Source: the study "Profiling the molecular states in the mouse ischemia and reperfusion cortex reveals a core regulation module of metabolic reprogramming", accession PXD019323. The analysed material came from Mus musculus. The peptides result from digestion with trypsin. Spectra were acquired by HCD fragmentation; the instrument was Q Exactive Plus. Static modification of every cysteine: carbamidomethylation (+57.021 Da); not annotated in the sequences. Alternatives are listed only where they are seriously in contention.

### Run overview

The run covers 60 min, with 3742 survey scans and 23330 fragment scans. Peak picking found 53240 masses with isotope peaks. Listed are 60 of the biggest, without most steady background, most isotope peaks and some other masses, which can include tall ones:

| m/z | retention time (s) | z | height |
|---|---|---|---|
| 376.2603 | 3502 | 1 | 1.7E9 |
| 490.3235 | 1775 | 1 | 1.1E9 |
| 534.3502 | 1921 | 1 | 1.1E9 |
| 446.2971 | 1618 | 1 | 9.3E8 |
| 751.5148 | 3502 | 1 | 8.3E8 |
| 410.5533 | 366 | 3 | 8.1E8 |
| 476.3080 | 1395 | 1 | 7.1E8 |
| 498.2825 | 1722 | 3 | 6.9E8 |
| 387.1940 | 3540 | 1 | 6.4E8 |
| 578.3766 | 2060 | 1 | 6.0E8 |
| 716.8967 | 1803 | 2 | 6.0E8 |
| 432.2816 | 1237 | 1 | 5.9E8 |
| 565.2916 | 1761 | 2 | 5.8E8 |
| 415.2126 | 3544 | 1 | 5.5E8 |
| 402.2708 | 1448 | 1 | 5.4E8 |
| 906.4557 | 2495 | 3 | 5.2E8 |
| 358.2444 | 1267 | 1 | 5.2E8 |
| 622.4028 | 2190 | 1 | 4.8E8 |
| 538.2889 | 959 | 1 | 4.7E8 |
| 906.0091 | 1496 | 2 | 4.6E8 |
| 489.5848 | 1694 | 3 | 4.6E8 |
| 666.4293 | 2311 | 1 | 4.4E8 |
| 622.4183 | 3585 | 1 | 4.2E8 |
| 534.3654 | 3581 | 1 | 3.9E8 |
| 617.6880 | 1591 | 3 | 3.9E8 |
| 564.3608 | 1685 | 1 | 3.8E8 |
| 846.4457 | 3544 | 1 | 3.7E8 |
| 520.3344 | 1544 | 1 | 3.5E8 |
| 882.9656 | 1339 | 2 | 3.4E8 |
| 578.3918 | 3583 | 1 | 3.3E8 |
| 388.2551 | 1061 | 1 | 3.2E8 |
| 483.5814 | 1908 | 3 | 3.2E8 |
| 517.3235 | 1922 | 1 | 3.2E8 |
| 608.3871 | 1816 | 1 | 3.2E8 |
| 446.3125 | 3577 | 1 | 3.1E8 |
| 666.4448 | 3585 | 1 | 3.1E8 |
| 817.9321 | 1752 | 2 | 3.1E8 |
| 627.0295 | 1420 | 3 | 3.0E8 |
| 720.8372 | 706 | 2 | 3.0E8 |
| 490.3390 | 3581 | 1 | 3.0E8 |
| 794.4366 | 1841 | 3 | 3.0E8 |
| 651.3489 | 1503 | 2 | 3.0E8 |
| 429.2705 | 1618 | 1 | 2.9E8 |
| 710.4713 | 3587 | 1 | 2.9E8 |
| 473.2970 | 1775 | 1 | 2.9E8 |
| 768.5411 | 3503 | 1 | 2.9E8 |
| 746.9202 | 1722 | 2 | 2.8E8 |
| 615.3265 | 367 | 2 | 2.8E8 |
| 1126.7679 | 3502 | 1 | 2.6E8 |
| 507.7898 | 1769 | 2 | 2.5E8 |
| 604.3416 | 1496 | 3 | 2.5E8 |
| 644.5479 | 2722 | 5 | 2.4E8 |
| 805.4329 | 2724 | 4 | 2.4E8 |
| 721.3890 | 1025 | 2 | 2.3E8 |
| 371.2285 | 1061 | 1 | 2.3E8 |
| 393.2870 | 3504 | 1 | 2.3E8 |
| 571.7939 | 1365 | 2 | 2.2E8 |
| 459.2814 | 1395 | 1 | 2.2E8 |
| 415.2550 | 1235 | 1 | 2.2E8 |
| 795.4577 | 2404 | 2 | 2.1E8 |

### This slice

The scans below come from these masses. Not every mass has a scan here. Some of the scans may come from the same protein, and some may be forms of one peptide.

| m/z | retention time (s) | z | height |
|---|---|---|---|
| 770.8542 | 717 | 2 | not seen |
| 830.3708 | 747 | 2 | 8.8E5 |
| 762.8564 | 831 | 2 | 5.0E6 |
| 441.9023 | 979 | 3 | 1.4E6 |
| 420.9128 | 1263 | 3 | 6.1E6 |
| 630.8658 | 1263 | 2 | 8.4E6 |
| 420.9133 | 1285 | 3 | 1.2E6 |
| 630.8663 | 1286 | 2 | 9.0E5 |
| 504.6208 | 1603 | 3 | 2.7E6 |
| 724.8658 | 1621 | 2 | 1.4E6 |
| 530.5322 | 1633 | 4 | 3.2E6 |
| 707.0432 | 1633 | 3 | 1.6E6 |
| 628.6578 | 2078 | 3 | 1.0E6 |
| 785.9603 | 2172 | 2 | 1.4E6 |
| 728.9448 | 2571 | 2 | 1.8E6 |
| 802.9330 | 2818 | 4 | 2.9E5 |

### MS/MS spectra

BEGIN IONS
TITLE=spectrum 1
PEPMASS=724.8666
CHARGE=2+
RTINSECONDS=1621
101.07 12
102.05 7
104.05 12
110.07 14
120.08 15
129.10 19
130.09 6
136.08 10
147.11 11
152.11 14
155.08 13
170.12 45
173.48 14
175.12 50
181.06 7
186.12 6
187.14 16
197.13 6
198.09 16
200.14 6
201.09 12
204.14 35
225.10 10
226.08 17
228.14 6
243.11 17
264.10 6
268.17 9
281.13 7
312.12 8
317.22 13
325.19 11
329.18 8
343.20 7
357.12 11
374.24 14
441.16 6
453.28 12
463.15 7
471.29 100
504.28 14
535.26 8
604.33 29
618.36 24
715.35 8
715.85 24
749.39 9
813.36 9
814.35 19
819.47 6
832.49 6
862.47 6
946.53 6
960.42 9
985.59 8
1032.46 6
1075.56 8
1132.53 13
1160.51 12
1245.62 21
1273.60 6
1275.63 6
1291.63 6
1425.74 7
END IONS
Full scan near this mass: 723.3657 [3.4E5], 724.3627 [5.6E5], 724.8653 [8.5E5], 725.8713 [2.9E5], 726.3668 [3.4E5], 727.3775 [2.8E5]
Plausible peptides:
1. QNMENK(+86.04)FPGLGK 0.90
Fragment annotation:
  471.29 y5
  204.14 y2
  715.85 precursor-H2O^2
  618.36 y6
  814.35 b6-NH3
  129.10 y1-H2O
  243.11 b2
  226.08 b2-NH3
  120.08 imm(F)
  374.24 y4
  155.08 int. PG
  317.22 y3
  1132.53 b9
  101.07 a1
  104.05 imm(M)
  147.11 y1
  357.12 b3-NH3
  325.19 int. PGLG
  225.10 b2-H2O
  813.36 b6-H2O
  268.17 int. PGL
  960.42 b7-H2O
  329.18 int. NK(+86.04)
  102.05 imm(E)
  228.14 int. GLG
  130.09 y1-NH3
  832.49 y7
  946.53 y8
  186.12 y2-H2O

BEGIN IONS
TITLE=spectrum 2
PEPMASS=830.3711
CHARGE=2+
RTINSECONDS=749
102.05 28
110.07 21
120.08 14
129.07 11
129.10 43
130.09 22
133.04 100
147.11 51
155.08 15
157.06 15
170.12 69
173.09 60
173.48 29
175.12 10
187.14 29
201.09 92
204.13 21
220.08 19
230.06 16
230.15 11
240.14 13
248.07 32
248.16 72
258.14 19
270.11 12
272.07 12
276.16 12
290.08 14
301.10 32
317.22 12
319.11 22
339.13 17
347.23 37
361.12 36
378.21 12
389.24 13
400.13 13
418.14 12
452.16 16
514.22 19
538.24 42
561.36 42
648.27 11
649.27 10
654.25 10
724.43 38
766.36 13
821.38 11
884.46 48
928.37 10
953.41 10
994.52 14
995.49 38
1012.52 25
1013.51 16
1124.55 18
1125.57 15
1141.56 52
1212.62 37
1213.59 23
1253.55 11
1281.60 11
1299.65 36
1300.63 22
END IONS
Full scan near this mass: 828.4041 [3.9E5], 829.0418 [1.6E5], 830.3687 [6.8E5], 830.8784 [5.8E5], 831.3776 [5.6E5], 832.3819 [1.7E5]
Plausible peptides:
1. AECSAEQCYK(+86.04)VTK 0.90
Fragment annotation:
  133.04 imm(C(cam))
  201.09 b2
  248.16 y2
  173.09 a2
  1141.56 y8
  147.11 y1
  884.46 y6
  129.10 y1-H2O
  561.36 y4
  538.24 int. CYK(+86.04)
  724.43 y5
  995.49 y7-NH3
  347.23 y3
  361.12 b3
  248.07 int. CS
  301.10 int. CSA-H2O
  102.05 imm(E)
  1012.52 y7
  319.11 int. CSA
  130.09 y1-NH3
  220.08 int. CS-CO
  452.16 int. QCY
  230.06 int. CS-H2O
  290.08 int. EC
  400.13 int. EQC-H2O
  378.21 int. YK(+86.04)
  272.07 int. EC-H2O
  418.14 int. EQC
  230.15 y2-H2O

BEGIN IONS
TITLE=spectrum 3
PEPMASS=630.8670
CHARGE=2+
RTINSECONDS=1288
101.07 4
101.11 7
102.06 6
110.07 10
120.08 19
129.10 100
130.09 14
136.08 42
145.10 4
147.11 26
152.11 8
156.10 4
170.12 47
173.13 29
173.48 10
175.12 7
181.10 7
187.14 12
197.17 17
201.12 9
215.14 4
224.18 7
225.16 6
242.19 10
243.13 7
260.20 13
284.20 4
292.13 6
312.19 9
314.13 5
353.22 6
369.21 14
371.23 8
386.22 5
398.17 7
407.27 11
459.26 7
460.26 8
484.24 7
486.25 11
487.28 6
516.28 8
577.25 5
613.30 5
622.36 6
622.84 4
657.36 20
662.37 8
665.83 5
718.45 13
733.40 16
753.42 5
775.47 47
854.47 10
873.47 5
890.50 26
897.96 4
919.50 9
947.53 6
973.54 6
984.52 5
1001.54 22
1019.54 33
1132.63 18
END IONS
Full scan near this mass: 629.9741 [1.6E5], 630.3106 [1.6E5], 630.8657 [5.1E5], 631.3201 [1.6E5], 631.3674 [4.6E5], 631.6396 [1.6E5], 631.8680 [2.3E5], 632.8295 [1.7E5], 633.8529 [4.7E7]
Plausible peptides:
1. KLEDGPK(+86.04)FLK 0.90
Fragment annotation:
  129.10 y1-H2O
  775.47 y6
  1019.54 y8
  147.11 y1
  890.50 y7
  1001.54 b8
  120.08 imm(F)
  1132.63 y9
  130.09 y1-NH3
  369.21 int. GPK(+86.04)
  260.20 y2
  718.45 y5
  407.27 y3
  486.25 b4
  242.19 b2
  854.47 b7
  371.23 b3
  516.28 int. GPK(+86.04)F
  224.18 b2-H2O
  459.26 int. PK(+86.04)F
  101.11 a1
  973.54 a8
  353.22 b3-H2O
  102.06 imm(E)
  622.36 precursor-NH3^2
  225.16 b2-NH3
  873.47 y7-NH3

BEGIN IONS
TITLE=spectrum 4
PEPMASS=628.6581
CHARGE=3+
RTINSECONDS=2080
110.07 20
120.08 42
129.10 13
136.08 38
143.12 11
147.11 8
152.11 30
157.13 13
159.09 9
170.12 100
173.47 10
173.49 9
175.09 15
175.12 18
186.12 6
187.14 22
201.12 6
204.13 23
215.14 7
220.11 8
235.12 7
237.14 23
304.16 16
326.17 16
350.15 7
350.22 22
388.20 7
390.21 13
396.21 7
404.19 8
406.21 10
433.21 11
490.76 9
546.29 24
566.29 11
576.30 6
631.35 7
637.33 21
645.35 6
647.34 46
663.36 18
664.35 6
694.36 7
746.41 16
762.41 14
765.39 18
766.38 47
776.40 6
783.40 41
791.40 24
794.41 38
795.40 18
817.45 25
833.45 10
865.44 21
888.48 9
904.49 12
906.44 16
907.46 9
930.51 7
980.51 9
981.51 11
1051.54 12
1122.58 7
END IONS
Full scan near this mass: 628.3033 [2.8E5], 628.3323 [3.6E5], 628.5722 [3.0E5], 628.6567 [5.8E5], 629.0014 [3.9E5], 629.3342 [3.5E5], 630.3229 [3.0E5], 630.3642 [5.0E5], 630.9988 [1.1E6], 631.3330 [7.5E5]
Plausible peptides:
1. DPHLNK(+86.04)DLAFTLEER 0.90
Fragment annotation:
  647.34 y5
  120.08 imm(F)
  794.41 y6
  546.29 y4
  791.40 b6
  865.44 y7
  110.07 imm(H)
  175.12 y1
  304.16 y2
  906.44 b7
  433.21 y3
  350.15 b3
  396.21 b6^2
  776.40 y6-H2O

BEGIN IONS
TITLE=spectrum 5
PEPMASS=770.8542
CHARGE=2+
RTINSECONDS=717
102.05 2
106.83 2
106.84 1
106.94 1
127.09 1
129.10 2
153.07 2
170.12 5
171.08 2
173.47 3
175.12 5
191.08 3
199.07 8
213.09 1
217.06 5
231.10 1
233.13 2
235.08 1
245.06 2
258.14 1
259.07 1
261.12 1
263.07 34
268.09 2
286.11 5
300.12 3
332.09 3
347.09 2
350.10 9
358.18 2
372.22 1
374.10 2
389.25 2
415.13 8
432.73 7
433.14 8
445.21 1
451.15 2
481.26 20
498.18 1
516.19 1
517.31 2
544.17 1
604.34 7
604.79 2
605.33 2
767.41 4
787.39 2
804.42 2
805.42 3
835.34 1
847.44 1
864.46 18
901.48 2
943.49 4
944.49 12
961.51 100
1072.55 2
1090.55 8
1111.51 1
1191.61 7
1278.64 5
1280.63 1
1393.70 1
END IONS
Plausible peptides:
1. M(+15.99)DSTEPPYSQK(+86.04)R 0.90
Fragment annotation:
  961.51 y7
  263.07 b2
  481.26 y7^2
  864.46 y6
  944.49 y7-NH3
  350.10 b3
  1090.55 y8
  199.07 b2-CH4SO
  433.14 b4-H2O
  1191.61 y9
  604.34 y4
  432.73 y6^2
  1278.64 y10
  175.12 y1
  286.11 b3-CH4SO
  767.41 y5
  332.09 b3-H2O
  1072.55 y8-H2O
  389.25 y2
  245.06 b2-H2O
  102.05 imm(E)
  358.18 int. PPY
  233.13 int. PY-CO
  451.15 b4
  517.31 y3
  847.44 y6-NH3
  372.22 y2-NH3
  235.08 a2
  213.09 int. TE-H2O
  516.19 b5-CH4SO
  445.21 int. PPYS
  231.10 int. TE
  261.12 int. PY

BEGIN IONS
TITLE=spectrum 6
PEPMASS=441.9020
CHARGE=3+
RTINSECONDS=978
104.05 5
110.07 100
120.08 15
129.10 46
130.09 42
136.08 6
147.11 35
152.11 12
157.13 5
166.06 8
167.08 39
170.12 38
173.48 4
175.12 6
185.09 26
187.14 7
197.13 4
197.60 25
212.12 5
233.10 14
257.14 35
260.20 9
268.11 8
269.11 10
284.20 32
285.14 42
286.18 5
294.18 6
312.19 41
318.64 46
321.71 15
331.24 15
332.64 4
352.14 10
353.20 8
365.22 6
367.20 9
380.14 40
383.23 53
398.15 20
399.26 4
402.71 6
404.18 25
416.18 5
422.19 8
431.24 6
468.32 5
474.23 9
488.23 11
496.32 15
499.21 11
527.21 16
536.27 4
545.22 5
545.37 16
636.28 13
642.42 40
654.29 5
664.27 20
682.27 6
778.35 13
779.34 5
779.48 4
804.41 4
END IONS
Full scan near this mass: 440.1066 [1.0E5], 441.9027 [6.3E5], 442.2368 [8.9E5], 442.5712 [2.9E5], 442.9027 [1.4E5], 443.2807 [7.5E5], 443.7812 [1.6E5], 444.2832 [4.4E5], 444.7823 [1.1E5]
Plausible peptides:
1. EMHFHPK(+86.04)ALK 0.90
Fragment annotation:
  110.07 imm(H)
  383.23 int. PK(+86.04)A
  129.10 y1-H2O
  130.09 y1-NH3
  642.42 y5
  380.14 b3-H2O
  147.11 y1
  664.27 b5-H2O
  398.15 b3
  545.37 y4
  527.21 b4-H2O
  120.08 imm(F)
  321.71 y5^2
  496.32 int. PK(+86.04)AL
  331.24 y3
  233.10 a2
  488.23 b7-H2O^2
  260.20 y2
  422.19 int. HFH
  779.34 b6
  104.05 imm(M)
  416.18 int. MHF
  545.22 b4
  332.64 b5-H2O^2
  399.26 int. K(+86.04)AL
  779.48 y6

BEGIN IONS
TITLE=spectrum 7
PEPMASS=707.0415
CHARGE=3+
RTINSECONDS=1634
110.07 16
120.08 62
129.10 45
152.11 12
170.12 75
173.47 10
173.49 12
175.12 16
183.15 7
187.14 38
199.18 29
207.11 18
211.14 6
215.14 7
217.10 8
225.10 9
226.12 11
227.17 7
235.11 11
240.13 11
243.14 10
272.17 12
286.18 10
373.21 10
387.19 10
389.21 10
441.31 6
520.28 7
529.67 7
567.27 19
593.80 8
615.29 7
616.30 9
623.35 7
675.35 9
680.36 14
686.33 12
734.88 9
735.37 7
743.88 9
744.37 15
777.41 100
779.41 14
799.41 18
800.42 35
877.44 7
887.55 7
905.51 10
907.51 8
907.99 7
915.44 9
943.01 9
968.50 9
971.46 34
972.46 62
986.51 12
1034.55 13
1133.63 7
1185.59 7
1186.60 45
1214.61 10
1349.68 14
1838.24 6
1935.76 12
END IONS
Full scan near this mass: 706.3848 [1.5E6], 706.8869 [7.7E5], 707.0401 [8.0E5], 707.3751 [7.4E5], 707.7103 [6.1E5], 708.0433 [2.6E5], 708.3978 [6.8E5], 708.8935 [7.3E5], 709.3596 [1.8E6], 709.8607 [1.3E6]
Plausible peptides:
1. FSAK(+86.04)LHSEVEKPLMNFR 0.90
Fragment annotation:
  777.41 y6
  120.08 imm(F)
  800.42 y13^2
  567.27 y4
  207.11 a2
  110.07 imm(H)
  175.12 y1
  1349.68 y11
  680.36 y5
  1034.55 y8
  986.51 b8
  235.11 b2
  1214.61 b10
  389.21 y6^2
  905.51 y7
  373.21 int. SAK(+86.04)
  286.18 int. AK(+86.04)
  225.10 int. HS
  743.88 y12^2
  943.01 y15^2
  675.35 y11^2
  734.88 y12-H2O^2
  217.10 b2-H2O
  1133.63 y9
  520.28 b4
  735.37 y12-NH3^2
  183.15 int. PL-CO
  211.14 int. PL

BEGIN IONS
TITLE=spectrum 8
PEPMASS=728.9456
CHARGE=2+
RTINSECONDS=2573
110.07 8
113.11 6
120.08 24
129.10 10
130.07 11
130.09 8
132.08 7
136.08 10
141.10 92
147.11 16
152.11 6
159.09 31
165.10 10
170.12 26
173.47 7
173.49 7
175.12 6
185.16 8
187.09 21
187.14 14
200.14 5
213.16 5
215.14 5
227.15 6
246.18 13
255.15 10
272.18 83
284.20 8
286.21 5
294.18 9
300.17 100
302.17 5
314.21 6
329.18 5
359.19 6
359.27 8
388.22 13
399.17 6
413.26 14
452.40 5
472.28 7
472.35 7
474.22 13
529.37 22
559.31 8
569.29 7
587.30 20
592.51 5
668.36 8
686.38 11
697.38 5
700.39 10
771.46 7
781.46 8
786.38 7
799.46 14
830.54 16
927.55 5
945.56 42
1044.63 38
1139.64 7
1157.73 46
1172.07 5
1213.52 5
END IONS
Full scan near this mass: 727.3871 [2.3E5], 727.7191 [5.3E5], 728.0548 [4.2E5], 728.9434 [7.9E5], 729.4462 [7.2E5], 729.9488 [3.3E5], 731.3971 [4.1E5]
Plausible peptides:
1. IWLVDSK(+86.04)GLIVK 0.90
Fragment annotation:
  300.17 b2
  272.18 a2
  1157.73 y10
  945.56 y8
  1044.63 y9
  159.09 imm(W)
  529.37 y5
  147.11 y1
  830.54 y7
  413.26 b3
  246.18 y2
  474.22 int. DSK(+86.04)G
  129.10 y1-H2O
  359.27 y3
  185.16 int. LV-CO
  130.09 y1-NH3
  284.20 int. GLI
  472.28 int. SK(+86.04)GL
  472.35 y4
  359.19 int. SK(+86.04)G
  213.16 int. LV
  927.55 y8-H2O
  302.17 int. SK(+86.04)

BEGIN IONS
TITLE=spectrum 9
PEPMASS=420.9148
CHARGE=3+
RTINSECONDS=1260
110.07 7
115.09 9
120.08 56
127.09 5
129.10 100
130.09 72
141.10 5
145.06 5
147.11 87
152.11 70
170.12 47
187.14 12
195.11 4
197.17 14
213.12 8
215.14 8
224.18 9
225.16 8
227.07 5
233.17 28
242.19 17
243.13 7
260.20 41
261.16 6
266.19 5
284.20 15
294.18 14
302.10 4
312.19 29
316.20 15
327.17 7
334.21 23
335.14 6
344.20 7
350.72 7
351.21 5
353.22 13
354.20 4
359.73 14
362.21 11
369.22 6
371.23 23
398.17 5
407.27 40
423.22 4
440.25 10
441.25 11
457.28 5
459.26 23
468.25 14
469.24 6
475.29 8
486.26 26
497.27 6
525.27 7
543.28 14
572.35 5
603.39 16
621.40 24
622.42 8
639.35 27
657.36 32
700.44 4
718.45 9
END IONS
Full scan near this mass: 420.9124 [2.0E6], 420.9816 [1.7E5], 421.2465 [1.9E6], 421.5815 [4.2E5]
Same neutral mass as scan 3, at another charge and at about the same time. Shared peaks include scan 3's b2, b3, b4, y1, y2, y3 and y5.
Plausible peptides:
1. KLEDGPK(+86.04)FLK 0.90
Fragment annotation:
  129.10 y1-H2O
  147.11 y1
  130.09 y1-NH3
  120.08 imm(F)
  260.20 y2
  407.27 y3
  312.19 int. PK(+86.04)
  233.17 int. FL-CO
  486.26 b4
  621.40 y4
  459.26 int. PK(+86.04)F
  371.23 b3
  334.21 int. K(+86.04)F-CO
  242.19 b2
  603.39 y4-H2O
  284.20 int. PK(+86.04)-CO
  468.25 b4-H2O
  359.73 y5^2
  543.28 b5
  353.22 b3-H2O
  362.21 int. K(+86.04)F
  718.45 y5
  224.18 b2-H2O
  475.29 int. K(+86.04)FL
  225.16 b2-NH3
  215.14 int. LE-CO
  525.27 b5-H2O
  243.13 int. LE
  261.16 int. FL
  369.22 int. GPK(+86.04)
  572.35 int. PK(+86.04)FL
  354.20 b3-NH3
  302.10 int. EDG

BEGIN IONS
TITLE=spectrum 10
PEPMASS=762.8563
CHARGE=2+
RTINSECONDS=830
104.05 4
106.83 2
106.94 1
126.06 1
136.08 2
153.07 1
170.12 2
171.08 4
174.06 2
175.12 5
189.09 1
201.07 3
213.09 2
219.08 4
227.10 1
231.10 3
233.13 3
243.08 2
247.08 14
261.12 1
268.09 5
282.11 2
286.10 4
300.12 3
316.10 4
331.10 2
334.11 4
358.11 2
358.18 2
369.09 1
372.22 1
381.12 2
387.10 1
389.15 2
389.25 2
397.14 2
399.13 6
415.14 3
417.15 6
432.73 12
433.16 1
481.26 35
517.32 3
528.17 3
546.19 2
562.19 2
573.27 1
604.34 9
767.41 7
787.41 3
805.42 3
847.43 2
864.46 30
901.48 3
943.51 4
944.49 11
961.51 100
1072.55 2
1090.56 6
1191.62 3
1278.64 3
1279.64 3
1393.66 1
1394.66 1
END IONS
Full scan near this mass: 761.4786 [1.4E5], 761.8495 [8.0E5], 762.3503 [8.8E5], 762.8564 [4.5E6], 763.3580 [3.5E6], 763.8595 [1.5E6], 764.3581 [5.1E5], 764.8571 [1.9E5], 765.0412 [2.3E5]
Compared with scan 5, the neutral mass is about 16.00 Da lighter. Recurring here: that scan's y4, y5, y6, y6^2, y7, y7^2, y8 and y10. Moved by the same mass: scan 5's b2 to 247.08, b3 to 334.11.
Plausible peptides:
1. MDSTEPPYSQK(+86.04)R 0.90
Fragment annotation:
  961.51 y7
  481.26 y7^2
  864.46 y6
  247.08 b2
  432.73 y6^2
  944.49 y7-NH3
  604.34 y4
  767.41 y5
  1090.56 y8
  417.15 b4-H2O
  175.12 y1
  171.08 int. ST-H2O
  334.11 b3
  316.10 b3-H2O
  943.51 y7-H2O
  104.05 imm(M)
  219.08 a2
  1279.64 y10 13C
  231.10 int. TE
  1278.64 y10
  787.41 int. PPYSQK(+86.04)
  517.32 y3
  233.13 int. PY-CO
  213.09 int. TE-H2O
  1072.55 y8-H2O
  389.25 y2
  847.43 y6-NH3
  358.18 int. PPY
  136.08 imm(Y)
  546.19 b5-H2O
  433.16 int. DSTE
  1394.66 y11 13C
  189.09 int. ST
  1393.66 y11
  261.12 int. PY
  573.27 int. PPYSQ
  372.22 y2-NH3
  227.10 int. EP

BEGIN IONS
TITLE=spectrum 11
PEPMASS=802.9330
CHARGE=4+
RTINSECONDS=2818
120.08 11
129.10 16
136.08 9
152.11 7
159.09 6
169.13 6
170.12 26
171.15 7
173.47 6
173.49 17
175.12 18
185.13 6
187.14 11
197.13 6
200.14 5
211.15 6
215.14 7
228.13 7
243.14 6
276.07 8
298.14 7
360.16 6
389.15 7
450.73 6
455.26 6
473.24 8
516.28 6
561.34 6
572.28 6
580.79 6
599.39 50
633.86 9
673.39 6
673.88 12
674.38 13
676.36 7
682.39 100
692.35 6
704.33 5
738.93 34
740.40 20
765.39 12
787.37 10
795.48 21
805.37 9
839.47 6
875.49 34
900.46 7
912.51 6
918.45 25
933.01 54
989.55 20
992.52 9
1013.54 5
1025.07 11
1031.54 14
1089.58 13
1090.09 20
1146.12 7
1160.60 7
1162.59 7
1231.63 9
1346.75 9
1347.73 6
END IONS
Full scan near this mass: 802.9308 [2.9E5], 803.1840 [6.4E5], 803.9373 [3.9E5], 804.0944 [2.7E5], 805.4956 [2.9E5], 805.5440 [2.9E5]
Plausible peptides:
1. KDGSASGTTLLEALDCILPPTRPTDK(+86.04)PLR 0.90
Fragment annotation:
  682.39 y11^2
  933.01 y15^2
  599.39 y4
  738.93 y12^2
  875.49 y14^2
  918.45 b10
  795.48 y13^2
  989.55 y16^2
  1090.09 y18^2 13C
  175.12 y1
  1031.54 b11
  674.38 y11-NH3^2 13C
  1089.58 y18^2
  673.88 y11-NH3^2
  187.14 int. TL-CO
  1025.07 y17^2
  787.37 b9-H2O
  805.37 b9
  1346.75 y11-NH3
  1231.63 b13
  633.86 y10^2
  276.07 int. DC
  900.46 b10-H2O
  389.15 int. LDC
  1146.12 y19^2
  1160.60 b12
  215.14 int. TL
  912.51 y7
  243.14 int. LE
  185.13 int. AL
  197.13 int. TL-H2O
  572.28 b12-NH3^2
  516.28 b11^2
  455.26 y11^3
  580.79 b12^2
  450.73 b10-H2O^2
  211.15 int. LP
  673.39 y11-H2O^2
  1013.54 b11-H2O
  704.33 b8

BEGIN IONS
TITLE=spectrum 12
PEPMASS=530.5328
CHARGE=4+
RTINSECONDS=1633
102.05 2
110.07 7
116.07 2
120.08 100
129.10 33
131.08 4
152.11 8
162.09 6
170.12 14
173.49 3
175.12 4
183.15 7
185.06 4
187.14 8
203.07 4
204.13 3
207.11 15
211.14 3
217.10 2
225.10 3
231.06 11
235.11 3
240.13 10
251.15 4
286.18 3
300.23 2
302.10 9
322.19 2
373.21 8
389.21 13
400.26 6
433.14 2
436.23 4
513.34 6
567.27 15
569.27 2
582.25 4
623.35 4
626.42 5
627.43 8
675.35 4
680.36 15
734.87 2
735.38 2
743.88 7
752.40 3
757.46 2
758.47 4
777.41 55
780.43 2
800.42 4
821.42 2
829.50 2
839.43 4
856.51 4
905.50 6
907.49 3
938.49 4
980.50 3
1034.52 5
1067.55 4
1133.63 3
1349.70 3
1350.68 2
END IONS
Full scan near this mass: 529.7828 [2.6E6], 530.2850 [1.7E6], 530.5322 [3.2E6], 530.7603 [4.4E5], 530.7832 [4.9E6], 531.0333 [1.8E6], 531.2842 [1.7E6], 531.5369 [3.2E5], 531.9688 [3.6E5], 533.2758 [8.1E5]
The same neutral mass as scan 7, at another charge and at about the same time. Shared peaks include scan 7's y6, y6^2, y7, y9, y11, y11^2, y12^2 and y13^2.
Plausible peptides:
1. FSAK(+86.04)LHSEVEKPLMNFR 0.90
Fragment annotation:
  120.08 imm(F)
  777.41 y6
  207.11 a2
  567.27 y4
  680.36 y5
  389.21 y6^2
  373.21 int. SAK(+86.04)
  743.88 y12^2
  110.07 imm(H)
  183.15 int. PL-CO
  905.50 y7
  800.42 y13^2
  175.12 y1
  839.43 b7-H2O
  675.35 y11^2
  1067.55 b9-H2O
  436.23 y3
  251.15 int. LH
  225.10 int. HS
  1133.63 y9
  235.11 b2
  752.40 b6-H2O
  907.49 y14^2
  211.14 int. PL
  286.18 int. AK(+86.04)
  1349.70 y11
  734.87 y12-H2O^2
  217.10 b2-H2O
  102.05 imm(E)
  322.19 y2

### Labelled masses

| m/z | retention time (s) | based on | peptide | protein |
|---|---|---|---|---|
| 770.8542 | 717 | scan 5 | M(+15.99)DSTEPPYSQK(+86.04)R | Eef1a1 |
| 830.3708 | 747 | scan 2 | AECSAEQCYK(+86.04)VTK | Me1 |
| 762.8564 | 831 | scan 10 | MDSTEPPYSQK(+86.04)R | Eef1a1 |
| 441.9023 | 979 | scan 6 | EMHFHPK(+86.04)ALK | Pc |
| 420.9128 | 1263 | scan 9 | KLEDGPK(+86.04)FLK | Eef1a1 |
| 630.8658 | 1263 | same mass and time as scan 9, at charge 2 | KLEDGPK(+86.04)FLK | Eef1a1 |
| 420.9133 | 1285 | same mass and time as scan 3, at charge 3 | KLEDGPK(+86.04)FLK | Eef1a1 |
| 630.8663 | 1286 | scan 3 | KLEDGPK(+86.04)FLK | Eef1a1 |
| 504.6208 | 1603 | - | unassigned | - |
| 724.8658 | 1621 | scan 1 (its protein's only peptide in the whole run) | QNMENK(+86.04)FPGLGK | Inpp1 (rests on one peptide) |
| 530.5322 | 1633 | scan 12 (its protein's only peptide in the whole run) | FSAK(+86.04)LHSEVEKPLMNFR | Gas7 (rests on one peptide) |
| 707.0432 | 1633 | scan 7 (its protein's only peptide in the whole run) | FSAK(+86.04)LHSEVEKPLMNFR | Gas7 (rests on one peptide) |
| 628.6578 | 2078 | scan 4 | DPHLNK(+86.04)DLAFTLEER | Me1 |
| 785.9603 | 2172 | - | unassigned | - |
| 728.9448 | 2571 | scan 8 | IWLVDSK(+86.04)GLIVK | Me1 |
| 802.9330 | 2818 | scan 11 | KDGSASGTTLLEALDCILPPTRPTDK(+86.04)PLR | Eef1a1 |

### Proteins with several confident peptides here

- Scans 2, 4 and 8: 3 peptides of NADP-dependent malic enzyme (Me1, P06801). These scans cover residues 21-35, 331-342 and 413-425 of its 572 residues.
- Scans 3, 5, 9, 10 and 11: 3 peptides of Elongation factor 1-alpha 1 (Eef1a1, P10126). These scans cover residues 155-166, 219-247 and 386-395 of its 462 residues.